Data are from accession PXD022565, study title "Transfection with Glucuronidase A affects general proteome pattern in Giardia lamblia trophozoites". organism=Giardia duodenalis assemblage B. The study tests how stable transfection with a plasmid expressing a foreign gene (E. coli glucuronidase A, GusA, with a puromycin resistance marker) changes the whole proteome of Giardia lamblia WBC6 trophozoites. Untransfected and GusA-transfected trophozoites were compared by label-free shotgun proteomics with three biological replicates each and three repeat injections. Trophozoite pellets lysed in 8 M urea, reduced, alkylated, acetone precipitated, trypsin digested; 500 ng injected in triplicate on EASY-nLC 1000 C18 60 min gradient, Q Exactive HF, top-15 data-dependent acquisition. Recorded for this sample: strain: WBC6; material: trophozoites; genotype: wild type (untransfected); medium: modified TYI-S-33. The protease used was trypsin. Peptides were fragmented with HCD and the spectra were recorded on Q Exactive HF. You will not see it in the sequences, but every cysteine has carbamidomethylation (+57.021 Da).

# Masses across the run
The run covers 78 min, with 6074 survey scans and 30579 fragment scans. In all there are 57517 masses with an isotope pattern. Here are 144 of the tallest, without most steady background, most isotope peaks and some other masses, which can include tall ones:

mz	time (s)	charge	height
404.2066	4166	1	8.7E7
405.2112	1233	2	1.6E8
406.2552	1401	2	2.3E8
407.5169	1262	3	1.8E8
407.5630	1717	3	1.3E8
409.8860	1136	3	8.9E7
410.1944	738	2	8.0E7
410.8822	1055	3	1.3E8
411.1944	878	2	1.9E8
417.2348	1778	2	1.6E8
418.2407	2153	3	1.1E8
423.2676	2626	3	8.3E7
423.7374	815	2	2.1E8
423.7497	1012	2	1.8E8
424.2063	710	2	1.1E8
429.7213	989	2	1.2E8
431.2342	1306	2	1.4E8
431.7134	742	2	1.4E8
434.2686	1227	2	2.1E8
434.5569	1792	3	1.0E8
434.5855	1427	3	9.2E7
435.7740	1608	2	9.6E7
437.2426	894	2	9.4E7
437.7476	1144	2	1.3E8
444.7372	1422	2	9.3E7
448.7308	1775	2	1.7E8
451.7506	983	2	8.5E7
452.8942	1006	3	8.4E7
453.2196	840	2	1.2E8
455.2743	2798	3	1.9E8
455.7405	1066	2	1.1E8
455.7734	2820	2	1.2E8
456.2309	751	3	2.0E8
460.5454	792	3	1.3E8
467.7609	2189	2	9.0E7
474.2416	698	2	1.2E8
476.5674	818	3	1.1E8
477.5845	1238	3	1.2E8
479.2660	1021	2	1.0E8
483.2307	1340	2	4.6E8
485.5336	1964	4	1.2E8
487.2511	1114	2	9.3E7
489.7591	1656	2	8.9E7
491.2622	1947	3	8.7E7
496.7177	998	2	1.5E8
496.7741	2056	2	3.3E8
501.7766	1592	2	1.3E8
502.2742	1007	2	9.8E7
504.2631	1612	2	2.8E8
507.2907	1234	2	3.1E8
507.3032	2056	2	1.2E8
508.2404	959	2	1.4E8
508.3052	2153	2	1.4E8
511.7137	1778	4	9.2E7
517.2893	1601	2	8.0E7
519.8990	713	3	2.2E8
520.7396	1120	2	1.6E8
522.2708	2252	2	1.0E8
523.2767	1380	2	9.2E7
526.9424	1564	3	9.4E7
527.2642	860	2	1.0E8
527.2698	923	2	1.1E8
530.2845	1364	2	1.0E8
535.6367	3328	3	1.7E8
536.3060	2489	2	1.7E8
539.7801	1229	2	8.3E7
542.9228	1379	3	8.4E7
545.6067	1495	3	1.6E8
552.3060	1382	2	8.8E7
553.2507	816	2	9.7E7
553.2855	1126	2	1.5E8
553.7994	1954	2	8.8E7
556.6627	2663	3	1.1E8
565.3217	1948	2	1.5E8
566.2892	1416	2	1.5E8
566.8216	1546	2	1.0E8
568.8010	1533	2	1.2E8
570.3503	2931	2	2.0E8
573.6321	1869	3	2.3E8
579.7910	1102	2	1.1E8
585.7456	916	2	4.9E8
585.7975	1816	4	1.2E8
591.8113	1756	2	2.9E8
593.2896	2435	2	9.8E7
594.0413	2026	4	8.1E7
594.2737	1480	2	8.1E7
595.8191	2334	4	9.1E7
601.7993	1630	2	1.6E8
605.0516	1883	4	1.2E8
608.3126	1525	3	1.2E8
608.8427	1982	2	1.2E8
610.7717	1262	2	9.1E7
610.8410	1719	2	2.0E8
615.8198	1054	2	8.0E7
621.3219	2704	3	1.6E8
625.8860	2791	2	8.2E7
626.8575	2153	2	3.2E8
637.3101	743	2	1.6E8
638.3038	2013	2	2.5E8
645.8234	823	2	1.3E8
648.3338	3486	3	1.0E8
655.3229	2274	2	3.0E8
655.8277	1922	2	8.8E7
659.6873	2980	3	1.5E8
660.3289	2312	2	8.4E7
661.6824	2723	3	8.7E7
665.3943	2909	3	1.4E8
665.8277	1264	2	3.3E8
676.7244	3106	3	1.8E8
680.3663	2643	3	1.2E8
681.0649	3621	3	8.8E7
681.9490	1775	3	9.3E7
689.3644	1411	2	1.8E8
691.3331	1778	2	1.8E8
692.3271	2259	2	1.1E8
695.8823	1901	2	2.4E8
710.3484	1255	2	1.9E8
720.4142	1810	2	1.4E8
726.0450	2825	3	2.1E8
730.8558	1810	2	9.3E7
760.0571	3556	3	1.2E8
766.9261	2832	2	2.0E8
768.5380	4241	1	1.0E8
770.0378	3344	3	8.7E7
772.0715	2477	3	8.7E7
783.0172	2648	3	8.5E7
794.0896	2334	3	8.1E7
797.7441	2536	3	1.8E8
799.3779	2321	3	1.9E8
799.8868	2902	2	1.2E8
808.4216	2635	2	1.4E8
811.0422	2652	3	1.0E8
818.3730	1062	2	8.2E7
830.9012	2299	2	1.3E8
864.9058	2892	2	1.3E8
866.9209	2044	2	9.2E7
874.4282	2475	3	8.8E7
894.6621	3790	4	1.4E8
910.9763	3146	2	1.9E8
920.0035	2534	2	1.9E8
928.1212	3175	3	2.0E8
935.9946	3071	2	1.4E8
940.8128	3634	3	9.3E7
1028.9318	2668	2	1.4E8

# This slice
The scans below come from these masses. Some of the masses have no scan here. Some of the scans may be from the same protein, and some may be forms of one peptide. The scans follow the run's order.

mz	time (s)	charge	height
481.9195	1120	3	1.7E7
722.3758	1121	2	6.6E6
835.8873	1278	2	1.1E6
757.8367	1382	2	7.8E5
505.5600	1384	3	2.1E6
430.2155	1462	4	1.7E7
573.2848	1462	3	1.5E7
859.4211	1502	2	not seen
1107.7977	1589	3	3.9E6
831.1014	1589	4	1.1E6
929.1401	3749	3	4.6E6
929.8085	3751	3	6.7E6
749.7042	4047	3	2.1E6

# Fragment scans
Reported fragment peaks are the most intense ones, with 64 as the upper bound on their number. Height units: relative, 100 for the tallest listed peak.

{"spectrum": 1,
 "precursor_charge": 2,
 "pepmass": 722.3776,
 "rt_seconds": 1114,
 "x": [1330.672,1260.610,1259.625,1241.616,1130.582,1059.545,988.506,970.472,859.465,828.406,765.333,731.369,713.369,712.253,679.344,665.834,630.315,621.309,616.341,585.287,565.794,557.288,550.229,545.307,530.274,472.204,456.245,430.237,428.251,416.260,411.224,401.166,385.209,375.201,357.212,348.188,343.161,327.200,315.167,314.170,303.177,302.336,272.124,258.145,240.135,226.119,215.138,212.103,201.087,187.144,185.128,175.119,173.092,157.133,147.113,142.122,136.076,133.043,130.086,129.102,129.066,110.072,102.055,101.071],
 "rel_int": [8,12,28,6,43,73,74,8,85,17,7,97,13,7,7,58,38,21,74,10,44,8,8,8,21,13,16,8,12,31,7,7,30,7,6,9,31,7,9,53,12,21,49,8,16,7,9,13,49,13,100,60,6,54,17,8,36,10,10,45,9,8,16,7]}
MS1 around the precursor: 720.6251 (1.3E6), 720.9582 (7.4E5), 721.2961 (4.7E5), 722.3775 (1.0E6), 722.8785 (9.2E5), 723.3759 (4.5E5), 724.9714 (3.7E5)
Best hit: IAEAAEKDAELQR
Confidence: almost certain, 99%
Source protein: LSU ribosomal protein L13P/L13a (QR46_1349, A0A132NX02)
Peak assignments: 175.12 y1+, 303.18 y2+, 416.26 y3+, 545.31 y4+, 616.34 y5+, 731.37 y6+, 859.47 y7+, 430.24 y7++, 988.51 y8+, 1059.55 y9+, 530.27 y9++, 1130.58 y10+, 565.79 y10++, 1259.63 y11+, 630.32 y11++, 1330.67 y12+, 665.83 y12++, 185.13 b2+, 314.17 b3+, 385.21 b4+, 456.25 b5+, 585.29 b6+, 828.41 b8+, 1241.62 y11-H2O+, 621.31 y11-H2O++, 348.19 b7-H2O++, 157.13 a2+, 357.21 a4+, 428.25 a5+, 173.09 internal-AE-CO, 201.09 internal-AE, 240.14 internal-EK-H2O, 258.15 internal-EK, 272.12 internal-AEA, 315.17 internal-KDA, 343.16 internal-AEAA, 401.17 internal-EAAE, 101.07 Q immonium, 102.06 E immonium

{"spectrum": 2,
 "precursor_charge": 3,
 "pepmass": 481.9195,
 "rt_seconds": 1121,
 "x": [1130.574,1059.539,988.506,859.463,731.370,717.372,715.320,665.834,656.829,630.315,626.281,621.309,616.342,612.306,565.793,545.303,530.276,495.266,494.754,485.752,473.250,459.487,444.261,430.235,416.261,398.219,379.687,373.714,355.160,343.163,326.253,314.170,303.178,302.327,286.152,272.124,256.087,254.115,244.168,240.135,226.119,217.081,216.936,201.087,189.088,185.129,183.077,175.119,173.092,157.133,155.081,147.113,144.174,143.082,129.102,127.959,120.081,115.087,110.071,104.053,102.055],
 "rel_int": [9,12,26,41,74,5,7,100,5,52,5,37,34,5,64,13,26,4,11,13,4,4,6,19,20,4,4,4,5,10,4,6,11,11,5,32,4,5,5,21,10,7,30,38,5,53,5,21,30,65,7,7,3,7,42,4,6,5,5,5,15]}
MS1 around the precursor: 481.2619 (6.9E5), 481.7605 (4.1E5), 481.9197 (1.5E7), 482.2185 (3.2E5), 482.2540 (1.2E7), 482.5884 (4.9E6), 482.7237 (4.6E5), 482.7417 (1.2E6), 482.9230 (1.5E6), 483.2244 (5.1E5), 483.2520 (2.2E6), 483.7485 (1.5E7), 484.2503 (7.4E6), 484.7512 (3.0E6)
Same neutral mass as scan 1, at another charge and at about the same time. Recurring here: that scan's y7++, y8+, y9+, y9++, y10+, y10++, y11++ and y12++.
Best hit: IAEAAEKDAELQR
Confidence: almost certain, 99%
Source protein: LSU ribosomal protein L13P/L13a (QR46_1349, A0A132NX02)
Peak assignments: 175.12 y1+, 303.18 y2+, 416.26 y3+, 545.30 y4+, 616.34 y5+, 731.37 y6+, 859.46 y7+, 430.24 y7++, 988.51 y8+, 494.75 y8++, 1059.54 y9+, 530.28 y9++, 1130.57 y10+, 565.79 y10++, 630.32 y11++, 665.83 y12++, 185.13 b2+, 314.17 b3+, 286.15 y2-NH3+, 485.75 y8-H2O++, 621.31 y11-H2O++, 656.83 y12-H2O++, 157.13 a2+, 115.09 internal-AA-CO, 143.08 internal-AA, 173.09 internal-AE-CO, 183.08 internal-AE-H2O, 201.09 internal-AE, 254.12 internal-AEA-H2O, 272.12 internal-AEA, 343.16 internal-AEAA, 102.06 E immonium

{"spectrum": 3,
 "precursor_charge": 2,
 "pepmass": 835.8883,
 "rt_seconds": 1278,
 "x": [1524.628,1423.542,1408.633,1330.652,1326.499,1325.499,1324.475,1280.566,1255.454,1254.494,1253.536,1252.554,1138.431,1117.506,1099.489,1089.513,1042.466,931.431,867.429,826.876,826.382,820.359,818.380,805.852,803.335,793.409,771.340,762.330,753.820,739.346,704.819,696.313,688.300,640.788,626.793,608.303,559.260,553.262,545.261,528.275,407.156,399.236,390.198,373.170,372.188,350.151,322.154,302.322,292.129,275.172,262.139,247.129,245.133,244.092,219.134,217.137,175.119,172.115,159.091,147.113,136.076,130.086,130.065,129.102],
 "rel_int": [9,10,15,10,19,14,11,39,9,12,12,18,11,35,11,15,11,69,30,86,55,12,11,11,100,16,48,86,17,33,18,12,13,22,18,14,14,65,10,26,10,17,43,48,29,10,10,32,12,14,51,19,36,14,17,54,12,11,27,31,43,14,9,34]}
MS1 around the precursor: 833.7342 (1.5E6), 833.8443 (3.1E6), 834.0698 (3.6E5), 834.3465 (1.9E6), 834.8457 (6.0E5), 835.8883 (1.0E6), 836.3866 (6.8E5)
Best hit: RLEECDKWYQDK with an M+1 precursor
Confidence: almost certain, 99%
Source protein: LSU ribosomal protein L13P/L13a (QR46_1349, A0A132NX02)
Peak assignments: 147.11 y1+, 262.14 y2+, 390.20 y3+, 553.26 y4+, 739.35 y5+, 867.43 y6+, 399.24 b3+, 528.28 b4+, 688.30 b5+, 803.34 b6+, 931.43 b7+, 1117.51 b8+, 559.26 b8++, 1280.57 b9+, 640.79 b9++, 1408.63 b10+, 704.82 b10++, 762.33 b11++, 129.10 y1-H2O+, 130.09 y1-NH3+, 372.19 y3-H2O+, 373.17 y3-NH3+, 1253.54 y9-H2O+, 1254.49 y9-NH3+, 1099.49 b8-H2O+, 696.31 b10-NH3++, 753.82 b11-NH3++, 1089.51 a8+, 826.38 p-H2O++, 826.88 p-NH3++, 244.09 internal-QD, 292.13 internal-YQ, 322.15 internal-WY-CO, 350.15 internal-WY, 407.16 internal-YQD, 136.08 Y immonium, 159.09 W immonium

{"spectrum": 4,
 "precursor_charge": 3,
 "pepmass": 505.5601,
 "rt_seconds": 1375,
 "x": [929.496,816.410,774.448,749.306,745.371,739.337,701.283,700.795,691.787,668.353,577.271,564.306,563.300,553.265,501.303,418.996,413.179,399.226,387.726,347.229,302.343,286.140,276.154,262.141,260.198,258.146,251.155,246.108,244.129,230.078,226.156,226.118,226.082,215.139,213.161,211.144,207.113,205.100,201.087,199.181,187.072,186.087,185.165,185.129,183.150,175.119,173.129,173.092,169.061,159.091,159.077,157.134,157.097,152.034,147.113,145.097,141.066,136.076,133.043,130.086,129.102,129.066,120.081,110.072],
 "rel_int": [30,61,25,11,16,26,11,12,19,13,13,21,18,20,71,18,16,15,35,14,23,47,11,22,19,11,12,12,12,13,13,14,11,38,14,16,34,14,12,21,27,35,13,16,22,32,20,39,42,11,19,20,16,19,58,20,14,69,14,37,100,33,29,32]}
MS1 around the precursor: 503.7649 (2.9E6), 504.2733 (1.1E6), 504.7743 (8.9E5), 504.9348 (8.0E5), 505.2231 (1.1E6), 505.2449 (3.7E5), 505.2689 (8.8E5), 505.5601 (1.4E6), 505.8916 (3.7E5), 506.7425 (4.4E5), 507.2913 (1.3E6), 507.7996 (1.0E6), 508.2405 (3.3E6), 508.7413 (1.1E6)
Best hit: LEECDKWYQDK with an M+1 precursor
Confidence: almost certain, 99%
Source protein: LSU ribosomal protein L13P/L13a (QR46_1349, A0A132NX02)
Peak assignments: 147.11 y1+, 262.14 y2+, 553.27 y4+, 739.34 y5+, 700.80 y10++, 129.10 y1-H2O+, 130.09 y1-NH3+, 244.13 y2-H2O+, 691.79 y10-H2O++, 215.14 a2+, 133.04 C(cam) immonium, 136.08 Y immonium, 159.09 W immonium

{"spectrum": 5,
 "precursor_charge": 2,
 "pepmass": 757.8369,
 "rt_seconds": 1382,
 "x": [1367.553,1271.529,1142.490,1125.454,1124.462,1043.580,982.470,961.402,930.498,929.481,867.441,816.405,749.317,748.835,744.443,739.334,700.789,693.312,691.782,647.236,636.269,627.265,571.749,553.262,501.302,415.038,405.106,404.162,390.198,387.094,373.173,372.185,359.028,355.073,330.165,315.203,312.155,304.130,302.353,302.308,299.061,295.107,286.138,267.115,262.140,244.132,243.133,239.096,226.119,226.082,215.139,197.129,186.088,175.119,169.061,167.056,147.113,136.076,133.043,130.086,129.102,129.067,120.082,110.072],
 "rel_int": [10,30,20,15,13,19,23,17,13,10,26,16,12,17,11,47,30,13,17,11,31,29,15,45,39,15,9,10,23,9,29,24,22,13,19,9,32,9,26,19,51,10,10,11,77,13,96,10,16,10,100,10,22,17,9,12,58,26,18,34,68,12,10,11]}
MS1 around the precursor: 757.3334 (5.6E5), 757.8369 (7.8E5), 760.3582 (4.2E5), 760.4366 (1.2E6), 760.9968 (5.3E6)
Best hit: LEECDKWYQDK with an M+1 precursor
Confidence: almost certain, 99%
Source protein: LSU ribosomal protein L13P/L13a (QR46_1349, A0A132NX02)
Peak assignments: 147.11 y1+, 262.14 y2+, 390.20 y3+, 553.26 y4+, 739.33 y5+, 867.44 y6+, 982.47 y7+, 1142.49 y8+, 571.75 y8++, 1271.53 y9+, 636.27 y9++, 700.79 y10++, 243.13 b2+, 647.24 b5+, 961.40 b7+, 1124.46 b8+, 1367.55 b10+, 129.10 y1-H2O+, 130.09 y1-NH3+, 244.13 y2-H2O+, 372.19 y3-H2O+, 373.17 y3-NH3+, 1125.45 y8-NH3+, 627.27 y9-H2O++, 691.78 y10-H2O++, 215.14 a2+, 387.09 internal-ECD-H2O, 404.16 internal-CDK, 405.11 internal-ECD, 133.04 C(cam) immonium, 136.08 Y immonium

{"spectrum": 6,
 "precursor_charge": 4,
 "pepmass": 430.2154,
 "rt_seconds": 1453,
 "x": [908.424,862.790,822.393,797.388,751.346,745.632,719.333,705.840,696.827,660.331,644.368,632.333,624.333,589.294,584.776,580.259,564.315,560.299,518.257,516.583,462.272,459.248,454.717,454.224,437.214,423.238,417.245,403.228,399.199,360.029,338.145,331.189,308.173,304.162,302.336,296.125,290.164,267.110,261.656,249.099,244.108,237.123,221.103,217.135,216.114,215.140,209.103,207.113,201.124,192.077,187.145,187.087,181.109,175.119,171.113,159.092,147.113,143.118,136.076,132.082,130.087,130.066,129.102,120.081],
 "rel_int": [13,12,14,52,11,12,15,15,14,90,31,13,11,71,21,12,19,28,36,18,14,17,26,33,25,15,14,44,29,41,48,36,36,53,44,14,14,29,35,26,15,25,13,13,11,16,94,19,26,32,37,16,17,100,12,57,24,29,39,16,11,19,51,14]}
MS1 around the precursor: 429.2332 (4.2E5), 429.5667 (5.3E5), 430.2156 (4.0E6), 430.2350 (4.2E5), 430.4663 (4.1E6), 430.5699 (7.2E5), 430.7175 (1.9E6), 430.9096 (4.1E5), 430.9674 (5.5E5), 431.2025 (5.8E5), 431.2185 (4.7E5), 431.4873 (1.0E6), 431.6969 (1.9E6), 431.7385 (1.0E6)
Best hit: VAHEIGWQHAADVER
Confidence: almost certain, 99%
Source protein: LSU ribosomal protein L13P/L13a (QR46_1349, A0A132NX02)
Peak assignments: 175.12 y1+, 304.16 y2+, 403.23 y3+, 518.26 y4+, 589.29 y5+, 660.33 y6+, 797.39 y7+, 399.20 y7++, 584.78 y10++, 705.84 y12++, 516.58 y13+++, 171.11 b2+, 308.17 b3+, 437.21 b4+, 908.42 y8-NH3+, 454.22 y8-H2O++, 454.72 y8-NH3++, 290.16 b3-H2O+, 143.12 a2+, 181.11 internal-AH-CO, 209.10 internal-AH, 216.11 internal-GW-CO, 244.11 internal-GW, 249.10 internal-HE-H2O, 267.11 internal-HE, 338.15 internal-AHE, 159.09 W immonium

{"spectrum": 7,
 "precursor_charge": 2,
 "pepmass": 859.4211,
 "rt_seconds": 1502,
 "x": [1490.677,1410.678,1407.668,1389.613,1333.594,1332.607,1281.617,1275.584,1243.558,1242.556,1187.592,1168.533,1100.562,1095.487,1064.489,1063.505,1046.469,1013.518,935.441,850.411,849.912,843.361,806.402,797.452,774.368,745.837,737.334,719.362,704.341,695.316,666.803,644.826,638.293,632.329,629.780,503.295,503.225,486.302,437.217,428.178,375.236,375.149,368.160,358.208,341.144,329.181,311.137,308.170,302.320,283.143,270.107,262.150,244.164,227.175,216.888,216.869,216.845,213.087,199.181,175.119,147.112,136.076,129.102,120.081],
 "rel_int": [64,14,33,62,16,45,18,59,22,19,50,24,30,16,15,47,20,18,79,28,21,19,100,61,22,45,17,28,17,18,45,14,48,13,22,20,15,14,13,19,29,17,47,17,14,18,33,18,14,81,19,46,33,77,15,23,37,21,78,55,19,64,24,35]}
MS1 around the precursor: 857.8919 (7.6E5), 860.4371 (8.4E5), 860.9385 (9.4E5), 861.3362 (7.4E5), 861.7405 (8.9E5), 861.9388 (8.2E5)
Best hit: ILTGGPDQESSEQLSR with an M+1 precursor
Confidence: highly likely, 90%
Peak assignments: 175.12 y1+, 262.15 y2+, 375.24 y3+, 503.30 y4+, 632.33 y5+, 719.36 y6+, 806.40 y7+, 935.44 y8+, 1063.51 y9+, 1275.58 y11+, 638.29 y11++, 1332.61 y12+, 666.80 y12++, 1389.61 y13+, 695.32 y13++, 1490.68 y14+, 745.84 y14++, 227.18 b2+, 358.21 y3-NH3+, 1046.47 y9-NH3+, 629.78 y11-NH3++, 737.33 y14-NH3++, 199.18 a2+, 849.91 p-H2O++, 850.41 p-NH3++, 213.09 internal-PD, 270.11 internal-GPD, 329.18 internal-QLS, 341.14 internal-PDQ

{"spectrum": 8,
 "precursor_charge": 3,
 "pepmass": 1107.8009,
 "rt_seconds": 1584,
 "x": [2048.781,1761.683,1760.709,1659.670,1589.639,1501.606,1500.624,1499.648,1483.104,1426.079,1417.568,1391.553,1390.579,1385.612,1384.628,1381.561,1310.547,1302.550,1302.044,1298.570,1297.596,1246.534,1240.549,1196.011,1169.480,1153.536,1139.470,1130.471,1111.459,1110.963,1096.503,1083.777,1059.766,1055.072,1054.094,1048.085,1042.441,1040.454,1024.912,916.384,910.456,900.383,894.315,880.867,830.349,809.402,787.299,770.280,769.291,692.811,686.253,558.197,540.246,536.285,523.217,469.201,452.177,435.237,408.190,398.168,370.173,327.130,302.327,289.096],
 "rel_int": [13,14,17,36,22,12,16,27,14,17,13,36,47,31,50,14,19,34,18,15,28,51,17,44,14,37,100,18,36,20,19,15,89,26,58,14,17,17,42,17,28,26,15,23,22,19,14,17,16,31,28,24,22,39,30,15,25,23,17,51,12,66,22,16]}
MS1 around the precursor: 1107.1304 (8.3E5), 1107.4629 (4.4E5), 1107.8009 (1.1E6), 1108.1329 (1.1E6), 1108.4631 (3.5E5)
Best hit: AAPDNACQTLGTAGCATCDSGSGGETCLTCKK with an M+2 precursor
Confidence: almost certain, 99%
Peak assignments: 435.24 y3+, 536.29 y4+, 809.40 y6+, 910.46 y7+, 1096.50 y9+, 1153.54 y10+, 1240.55 y11+, 1297.60 y12+, 1384.63 y13+, 692.81 y13++, 1499.65 y14+, 1659.67 y15+, 830.35 y15++, 1760.71 y16+, 880.87 y16++, 916.38 y17++, 2048.78 y19+, 1024.91 y19++, 1110.96 y21++, 1139.47 y22++, 1196.01 y23++, 1246.53 y24++, 1310.55 y25++, 1390.58 y26++, 1426.08 y27++, 1483.10 y28++, 1059.77 y30+++, 469.20 b5+, 540.25 b6+, 1042.44 b10+, 1130.47 y22-H2O++, 1302.04 y25-NH3++, 1381.56 y26-H2O++, 1417.57 y27-NH3++, 452.18 b5-NH3+, 523.22 b6-NH3+, 289.10 internal-CQ, 327.13 internal-PDN, 398.17 internal-APDN, 558.20 internal-PDNAC, 686.25 internal-PDNACQ, 1111.46 y21++ isotope, 1302.55 y25-NH3++ isotope

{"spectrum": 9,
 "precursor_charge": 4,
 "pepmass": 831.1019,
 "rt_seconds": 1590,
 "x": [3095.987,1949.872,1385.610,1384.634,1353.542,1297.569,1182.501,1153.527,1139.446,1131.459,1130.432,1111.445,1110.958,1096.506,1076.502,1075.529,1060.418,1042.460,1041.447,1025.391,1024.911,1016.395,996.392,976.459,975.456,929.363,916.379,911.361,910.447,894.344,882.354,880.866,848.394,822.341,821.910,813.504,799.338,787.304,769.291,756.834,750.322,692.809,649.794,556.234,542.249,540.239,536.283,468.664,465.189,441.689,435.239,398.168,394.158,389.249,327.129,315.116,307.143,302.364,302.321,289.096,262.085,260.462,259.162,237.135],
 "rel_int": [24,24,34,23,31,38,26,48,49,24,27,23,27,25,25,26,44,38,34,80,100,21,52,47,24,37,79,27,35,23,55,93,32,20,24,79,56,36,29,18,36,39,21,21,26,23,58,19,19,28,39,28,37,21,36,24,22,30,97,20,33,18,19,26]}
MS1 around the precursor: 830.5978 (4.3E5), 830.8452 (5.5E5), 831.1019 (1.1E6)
Best hit: AAPDNACQTLGTAGCATCDSGSGGETCLTCKK with an M+2 precursor
Confidence: almost certain, 99%
Peak assignments: 435.24 y3+, 536.28 y4+, 910.45 y7+, 1096.51 y9+, 1153.53 y10+, 1297.57 y12+, 1384.63 y13+, 692.81 y13++, 750.32 y14++, 880.87 y16++, 916.38 y17++, 996.39 y18++, 1024.91 y19++, 1060.42 y20++, 1110.96 y21++, 1139.45 y22++, 540.24 b6+, 929.36 b9+, 1042.46 b10+, 1016.40 y19-NH3++, 1130.43 y22-H2O++, 911.36 b9-H2O+, 1182.50 b12-H2O+, 262.09 internal-TC, 289.10 internal-CQ, 327.13 internal-PDN, 398.17 internal-APDN

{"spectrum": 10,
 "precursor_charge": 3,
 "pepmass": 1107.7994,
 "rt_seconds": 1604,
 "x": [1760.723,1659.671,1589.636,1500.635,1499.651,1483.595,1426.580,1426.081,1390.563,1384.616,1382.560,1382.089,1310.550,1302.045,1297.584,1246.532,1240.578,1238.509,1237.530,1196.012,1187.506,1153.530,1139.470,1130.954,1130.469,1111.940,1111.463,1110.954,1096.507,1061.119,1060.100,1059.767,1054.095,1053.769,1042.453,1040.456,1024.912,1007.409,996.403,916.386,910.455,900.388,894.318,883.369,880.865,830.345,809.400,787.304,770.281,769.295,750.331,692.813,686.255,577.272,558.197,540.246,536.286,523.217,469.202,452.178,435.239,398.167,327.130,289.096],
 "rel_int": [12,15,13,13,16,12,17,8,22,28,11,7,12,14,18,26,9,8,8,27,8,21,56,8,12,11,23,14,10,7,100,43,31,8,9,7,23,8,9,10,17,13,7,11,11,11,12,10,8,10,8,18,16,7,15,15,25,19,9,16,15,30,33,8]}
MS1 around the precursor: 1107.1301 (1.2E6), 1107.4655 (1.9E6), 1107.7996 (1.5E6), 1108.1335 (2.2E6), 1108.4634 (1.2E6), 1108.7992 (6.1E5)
Best hit: AAPDNACQTLGTAGCATCDSGSGGETCLTCKK with an M+2 precursor
Confidence: almost certain, 99%
Peak assignments: 435.24 y3+, 536.29 y4+, 809.40 y6+, 910.46 y7+, 1096.51 y9+, 1153.53 y10+, 577.27 y10++, 1240.58 y11+, 1297.58 y12+, 1384.62 y13+, 692.81 y13++, 1499.65 y14+, 750.33 y14++, 1659.67 y15+, 830.35 y15++, 1760.72 y16+, 880.87 y16++, 916.39 y17++, 996.40 y18++, 1024.91 y19++, 1110.95 y21++, 1139.47 y22++, 1196.01 y23++, 1246.53 y24++, 1310.55 y25++, 1390.56 y26++, 1426.08 y27++, 1059.77 y30+++, 469.20 b5+, 540.25 b6+, 1042.45 b10+, 1130.47 y22-H2O++, 1130.95 y22-NH3++, 1187.51 y23-NH3++, 1237.53 y24-H2O++, 1302.05 y25-NH3++, 452.18 b5-NH3+, 523.22 b6-NH3+, 289.10 internal-CQ, 327.13 internal-PDN, 398.17 internal-APDN, 558.20 internal-PDNAC, 686.26 internal-PDNACQ, 1060.10 y30+++ isotope, 1111.46 y21++ isotope, 1426.58 y27++ isotope

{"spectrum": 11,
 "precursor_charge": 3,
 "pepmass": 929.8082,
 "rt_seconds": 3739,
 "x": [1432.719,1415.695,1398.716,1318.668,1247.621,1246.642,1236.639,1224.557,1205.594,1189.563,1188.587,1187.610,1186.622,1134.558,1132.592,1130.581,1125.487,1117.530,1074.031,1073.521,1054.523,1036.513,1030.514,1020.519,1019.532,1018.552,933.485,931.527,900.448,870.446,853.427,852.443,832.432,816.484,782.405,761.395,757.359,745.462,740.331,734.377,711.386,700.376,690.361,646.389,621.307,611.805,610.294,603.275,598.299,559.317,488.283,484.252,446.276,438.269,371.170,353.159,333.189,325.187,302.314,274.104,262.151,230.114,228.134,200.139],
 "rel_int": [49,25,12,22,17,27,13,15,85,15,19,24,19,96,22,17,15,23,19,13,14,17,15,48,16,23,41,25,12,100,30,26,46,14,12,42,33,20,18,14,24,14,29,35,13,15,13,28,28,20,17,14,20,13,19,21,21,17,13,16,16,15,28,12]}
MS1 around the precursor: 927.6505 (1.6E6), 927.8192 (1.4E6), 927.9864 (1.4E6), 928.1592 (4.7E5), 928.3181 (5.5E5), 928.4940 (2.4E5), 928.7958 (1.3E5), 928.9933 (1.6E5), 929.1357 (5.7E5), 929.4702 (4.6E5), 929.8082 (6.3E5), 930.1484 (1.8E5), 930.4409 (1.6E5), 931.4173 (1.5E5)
Best hit: QGHSSIFLPSWINLANSTAAMAALER with an M+2 precursor
Confidence: almost certain, 99%
Peak assignments: 488.28 y4+, 559.32 y5+, 690.36 y6+, 761.40 y7+, 832.43 y8+, 933.49 y9+, 1020.52 y10+, 1134.56 y11+, 1205.59 y12+, 1318.67 y13+, 1432.72 y14+, 610.29 b6+, 757.36 b7+, 870.45 b8+, 484.25 b9++, 1054.52 b10+, 734.38 b13++, 1117.53 y11-NH3+, 1415.70 y14-NH3+, 740.33 b7-NH3+, 852.44 b8-H2O+, 853.43 b8-NH3+, 1036.51 b10-H2O+, 611.81 b11-H2O++, 782.41 b14-NH3++, 200.14 internal-IN-CO, 228.13 internal-IN, 353.16 internal-PSW-H2O, 371.17 internal-PSW, 598.30 internal-PSWIN, 711.39 internal-PSWINL

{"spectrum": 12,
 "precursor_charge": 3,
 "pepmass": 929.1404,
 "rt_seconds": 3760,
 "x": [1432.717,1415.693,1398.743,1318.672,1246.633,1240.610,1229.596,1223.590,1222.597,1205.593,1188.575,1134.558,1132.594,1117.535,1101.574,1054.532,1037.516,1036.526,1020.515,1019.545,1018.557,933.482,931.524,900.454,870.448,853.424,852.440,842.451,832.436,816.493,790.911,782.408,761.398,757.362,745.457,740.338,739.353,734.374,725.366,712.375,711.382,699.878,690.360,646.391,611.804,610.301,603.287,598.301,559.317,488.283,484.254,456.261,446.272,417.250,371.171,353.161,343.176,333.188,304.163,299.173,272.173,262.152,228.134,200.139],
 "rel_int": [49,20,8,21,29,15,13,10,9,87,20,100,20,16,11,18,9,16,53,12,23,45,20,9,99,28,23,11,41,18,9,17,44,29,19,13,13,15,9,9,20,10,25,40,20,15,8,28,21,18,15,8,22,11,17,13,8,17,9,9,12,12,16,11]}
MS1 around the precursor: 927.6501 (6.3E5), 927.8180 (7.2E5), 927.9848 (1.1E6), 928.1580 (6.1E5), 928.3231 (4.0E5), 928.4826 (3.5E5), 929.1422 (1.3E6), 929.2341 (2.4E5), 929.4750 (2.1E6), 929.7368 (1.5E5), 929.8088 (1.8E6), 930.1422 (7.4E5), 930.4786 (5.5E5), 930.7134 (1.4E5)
Best hit: QGHSSIFLPSWINLANSTAAMAALER
Confidence: almost certain, 99%
Peak assignments: 304.16 y2+, 417.25 y3+, 488.28 y4+, 559.32 y5+, 690.36 y6+, 761.40 y7+, 832.44 y8+, 933.48 y9+, 1020.52 y10+, 1134.56 y11+, 1205.59 y12+, 1318.67 y13+, 1432.72 y14+, 610.30 b6+, 757.36 b7+, 870.45 b8+, 484.25 b9++, 1054.53 b10+, 1240.61 b11+, 734.37 b13++, 790.91 b14++, 1117.54 y11-NH3+, 1188.58 y12-NH3+, 1415.69 y14-NH3+, 739.35 b7-H2O+, 740.34 b7-NH3+, 852.44 b8-H2O+, 853.42 b8-NH3+, 1036.53 b10-H2O+, 1037.52 b10-NH3+, 1222.60 b11-H2O+, 1223.59 b11-NH3+, 611.80 b11-H2O++, 725.37 b13-H2O++, 782.41 b14-NH3++, 842.45 a8+, 200.14 internal-IN-CO, 228.13 internal-IN, 299.17 internal-NLA, 353.16 internal-PSW-H2O, 371.17 internal-PSW, 598.30 internal-PSWIN, 711.38 internal-PSWINL

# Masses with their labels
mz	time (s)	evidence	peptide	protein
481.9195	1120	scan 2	IAEAAEKDAELQR	LSU ribosomal protein L13P/L13a (A0A132NX02)
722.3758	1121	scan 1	IAEAAEKDAELQR	LSU ribosomal protein L13P/L13a (A0A132NX02)
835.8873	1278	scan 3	RLEECDKWYQDK with an M+1 precursor	LSU ribosomal protein L13P/L13a (A0A132NX02)
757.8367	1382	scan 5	LEECDKWYQDK with an M+1 precursor	LSU ribosomal protein L13P/L13a (A0A132NX02)
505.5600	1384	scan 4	LEECDKWYQDK with an M+1 precursor	LSU ribosomal protein L13P/L13a (A0A132NX02)
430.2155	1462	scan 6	VAHEIGWQHAADVER	LSU ribosomal protein L13P/L13a (A0A132NX02)
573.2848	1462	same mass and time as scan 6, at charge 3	VAHEIGWQHAADVER	LSU ribosomal protein L13P/L13a (A0A132NX02)
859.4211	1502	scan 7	ILTGGPDQESSEQLSR with an M+1 precursor	-
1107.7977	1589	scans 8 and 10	AAPDNACQTLGTAGCATCDSGSGGETCLTCKK with an M+2 precursor	-
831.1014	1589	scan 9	AAPDNACQTLGTAGCATCDSGSGGETCLTCKK with an M+2 precursor	-
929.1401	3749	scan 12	QGHSSIFLPSWINLANSTAAMAALER	-
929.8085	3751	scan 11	QGHSSIFLPSWINLANSTAAMAALER with an M+2 precursor	-
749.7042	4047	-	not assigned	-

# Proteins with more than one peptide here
- Scans 1, 2, 3, 4, 5 and 6: 4 peptides of LSU ribosomal protein L13P/L13a (QR46_1349, A0A132NX02). These scans cover residues 138-152, 157-168 and 175-187 of its 197 residues.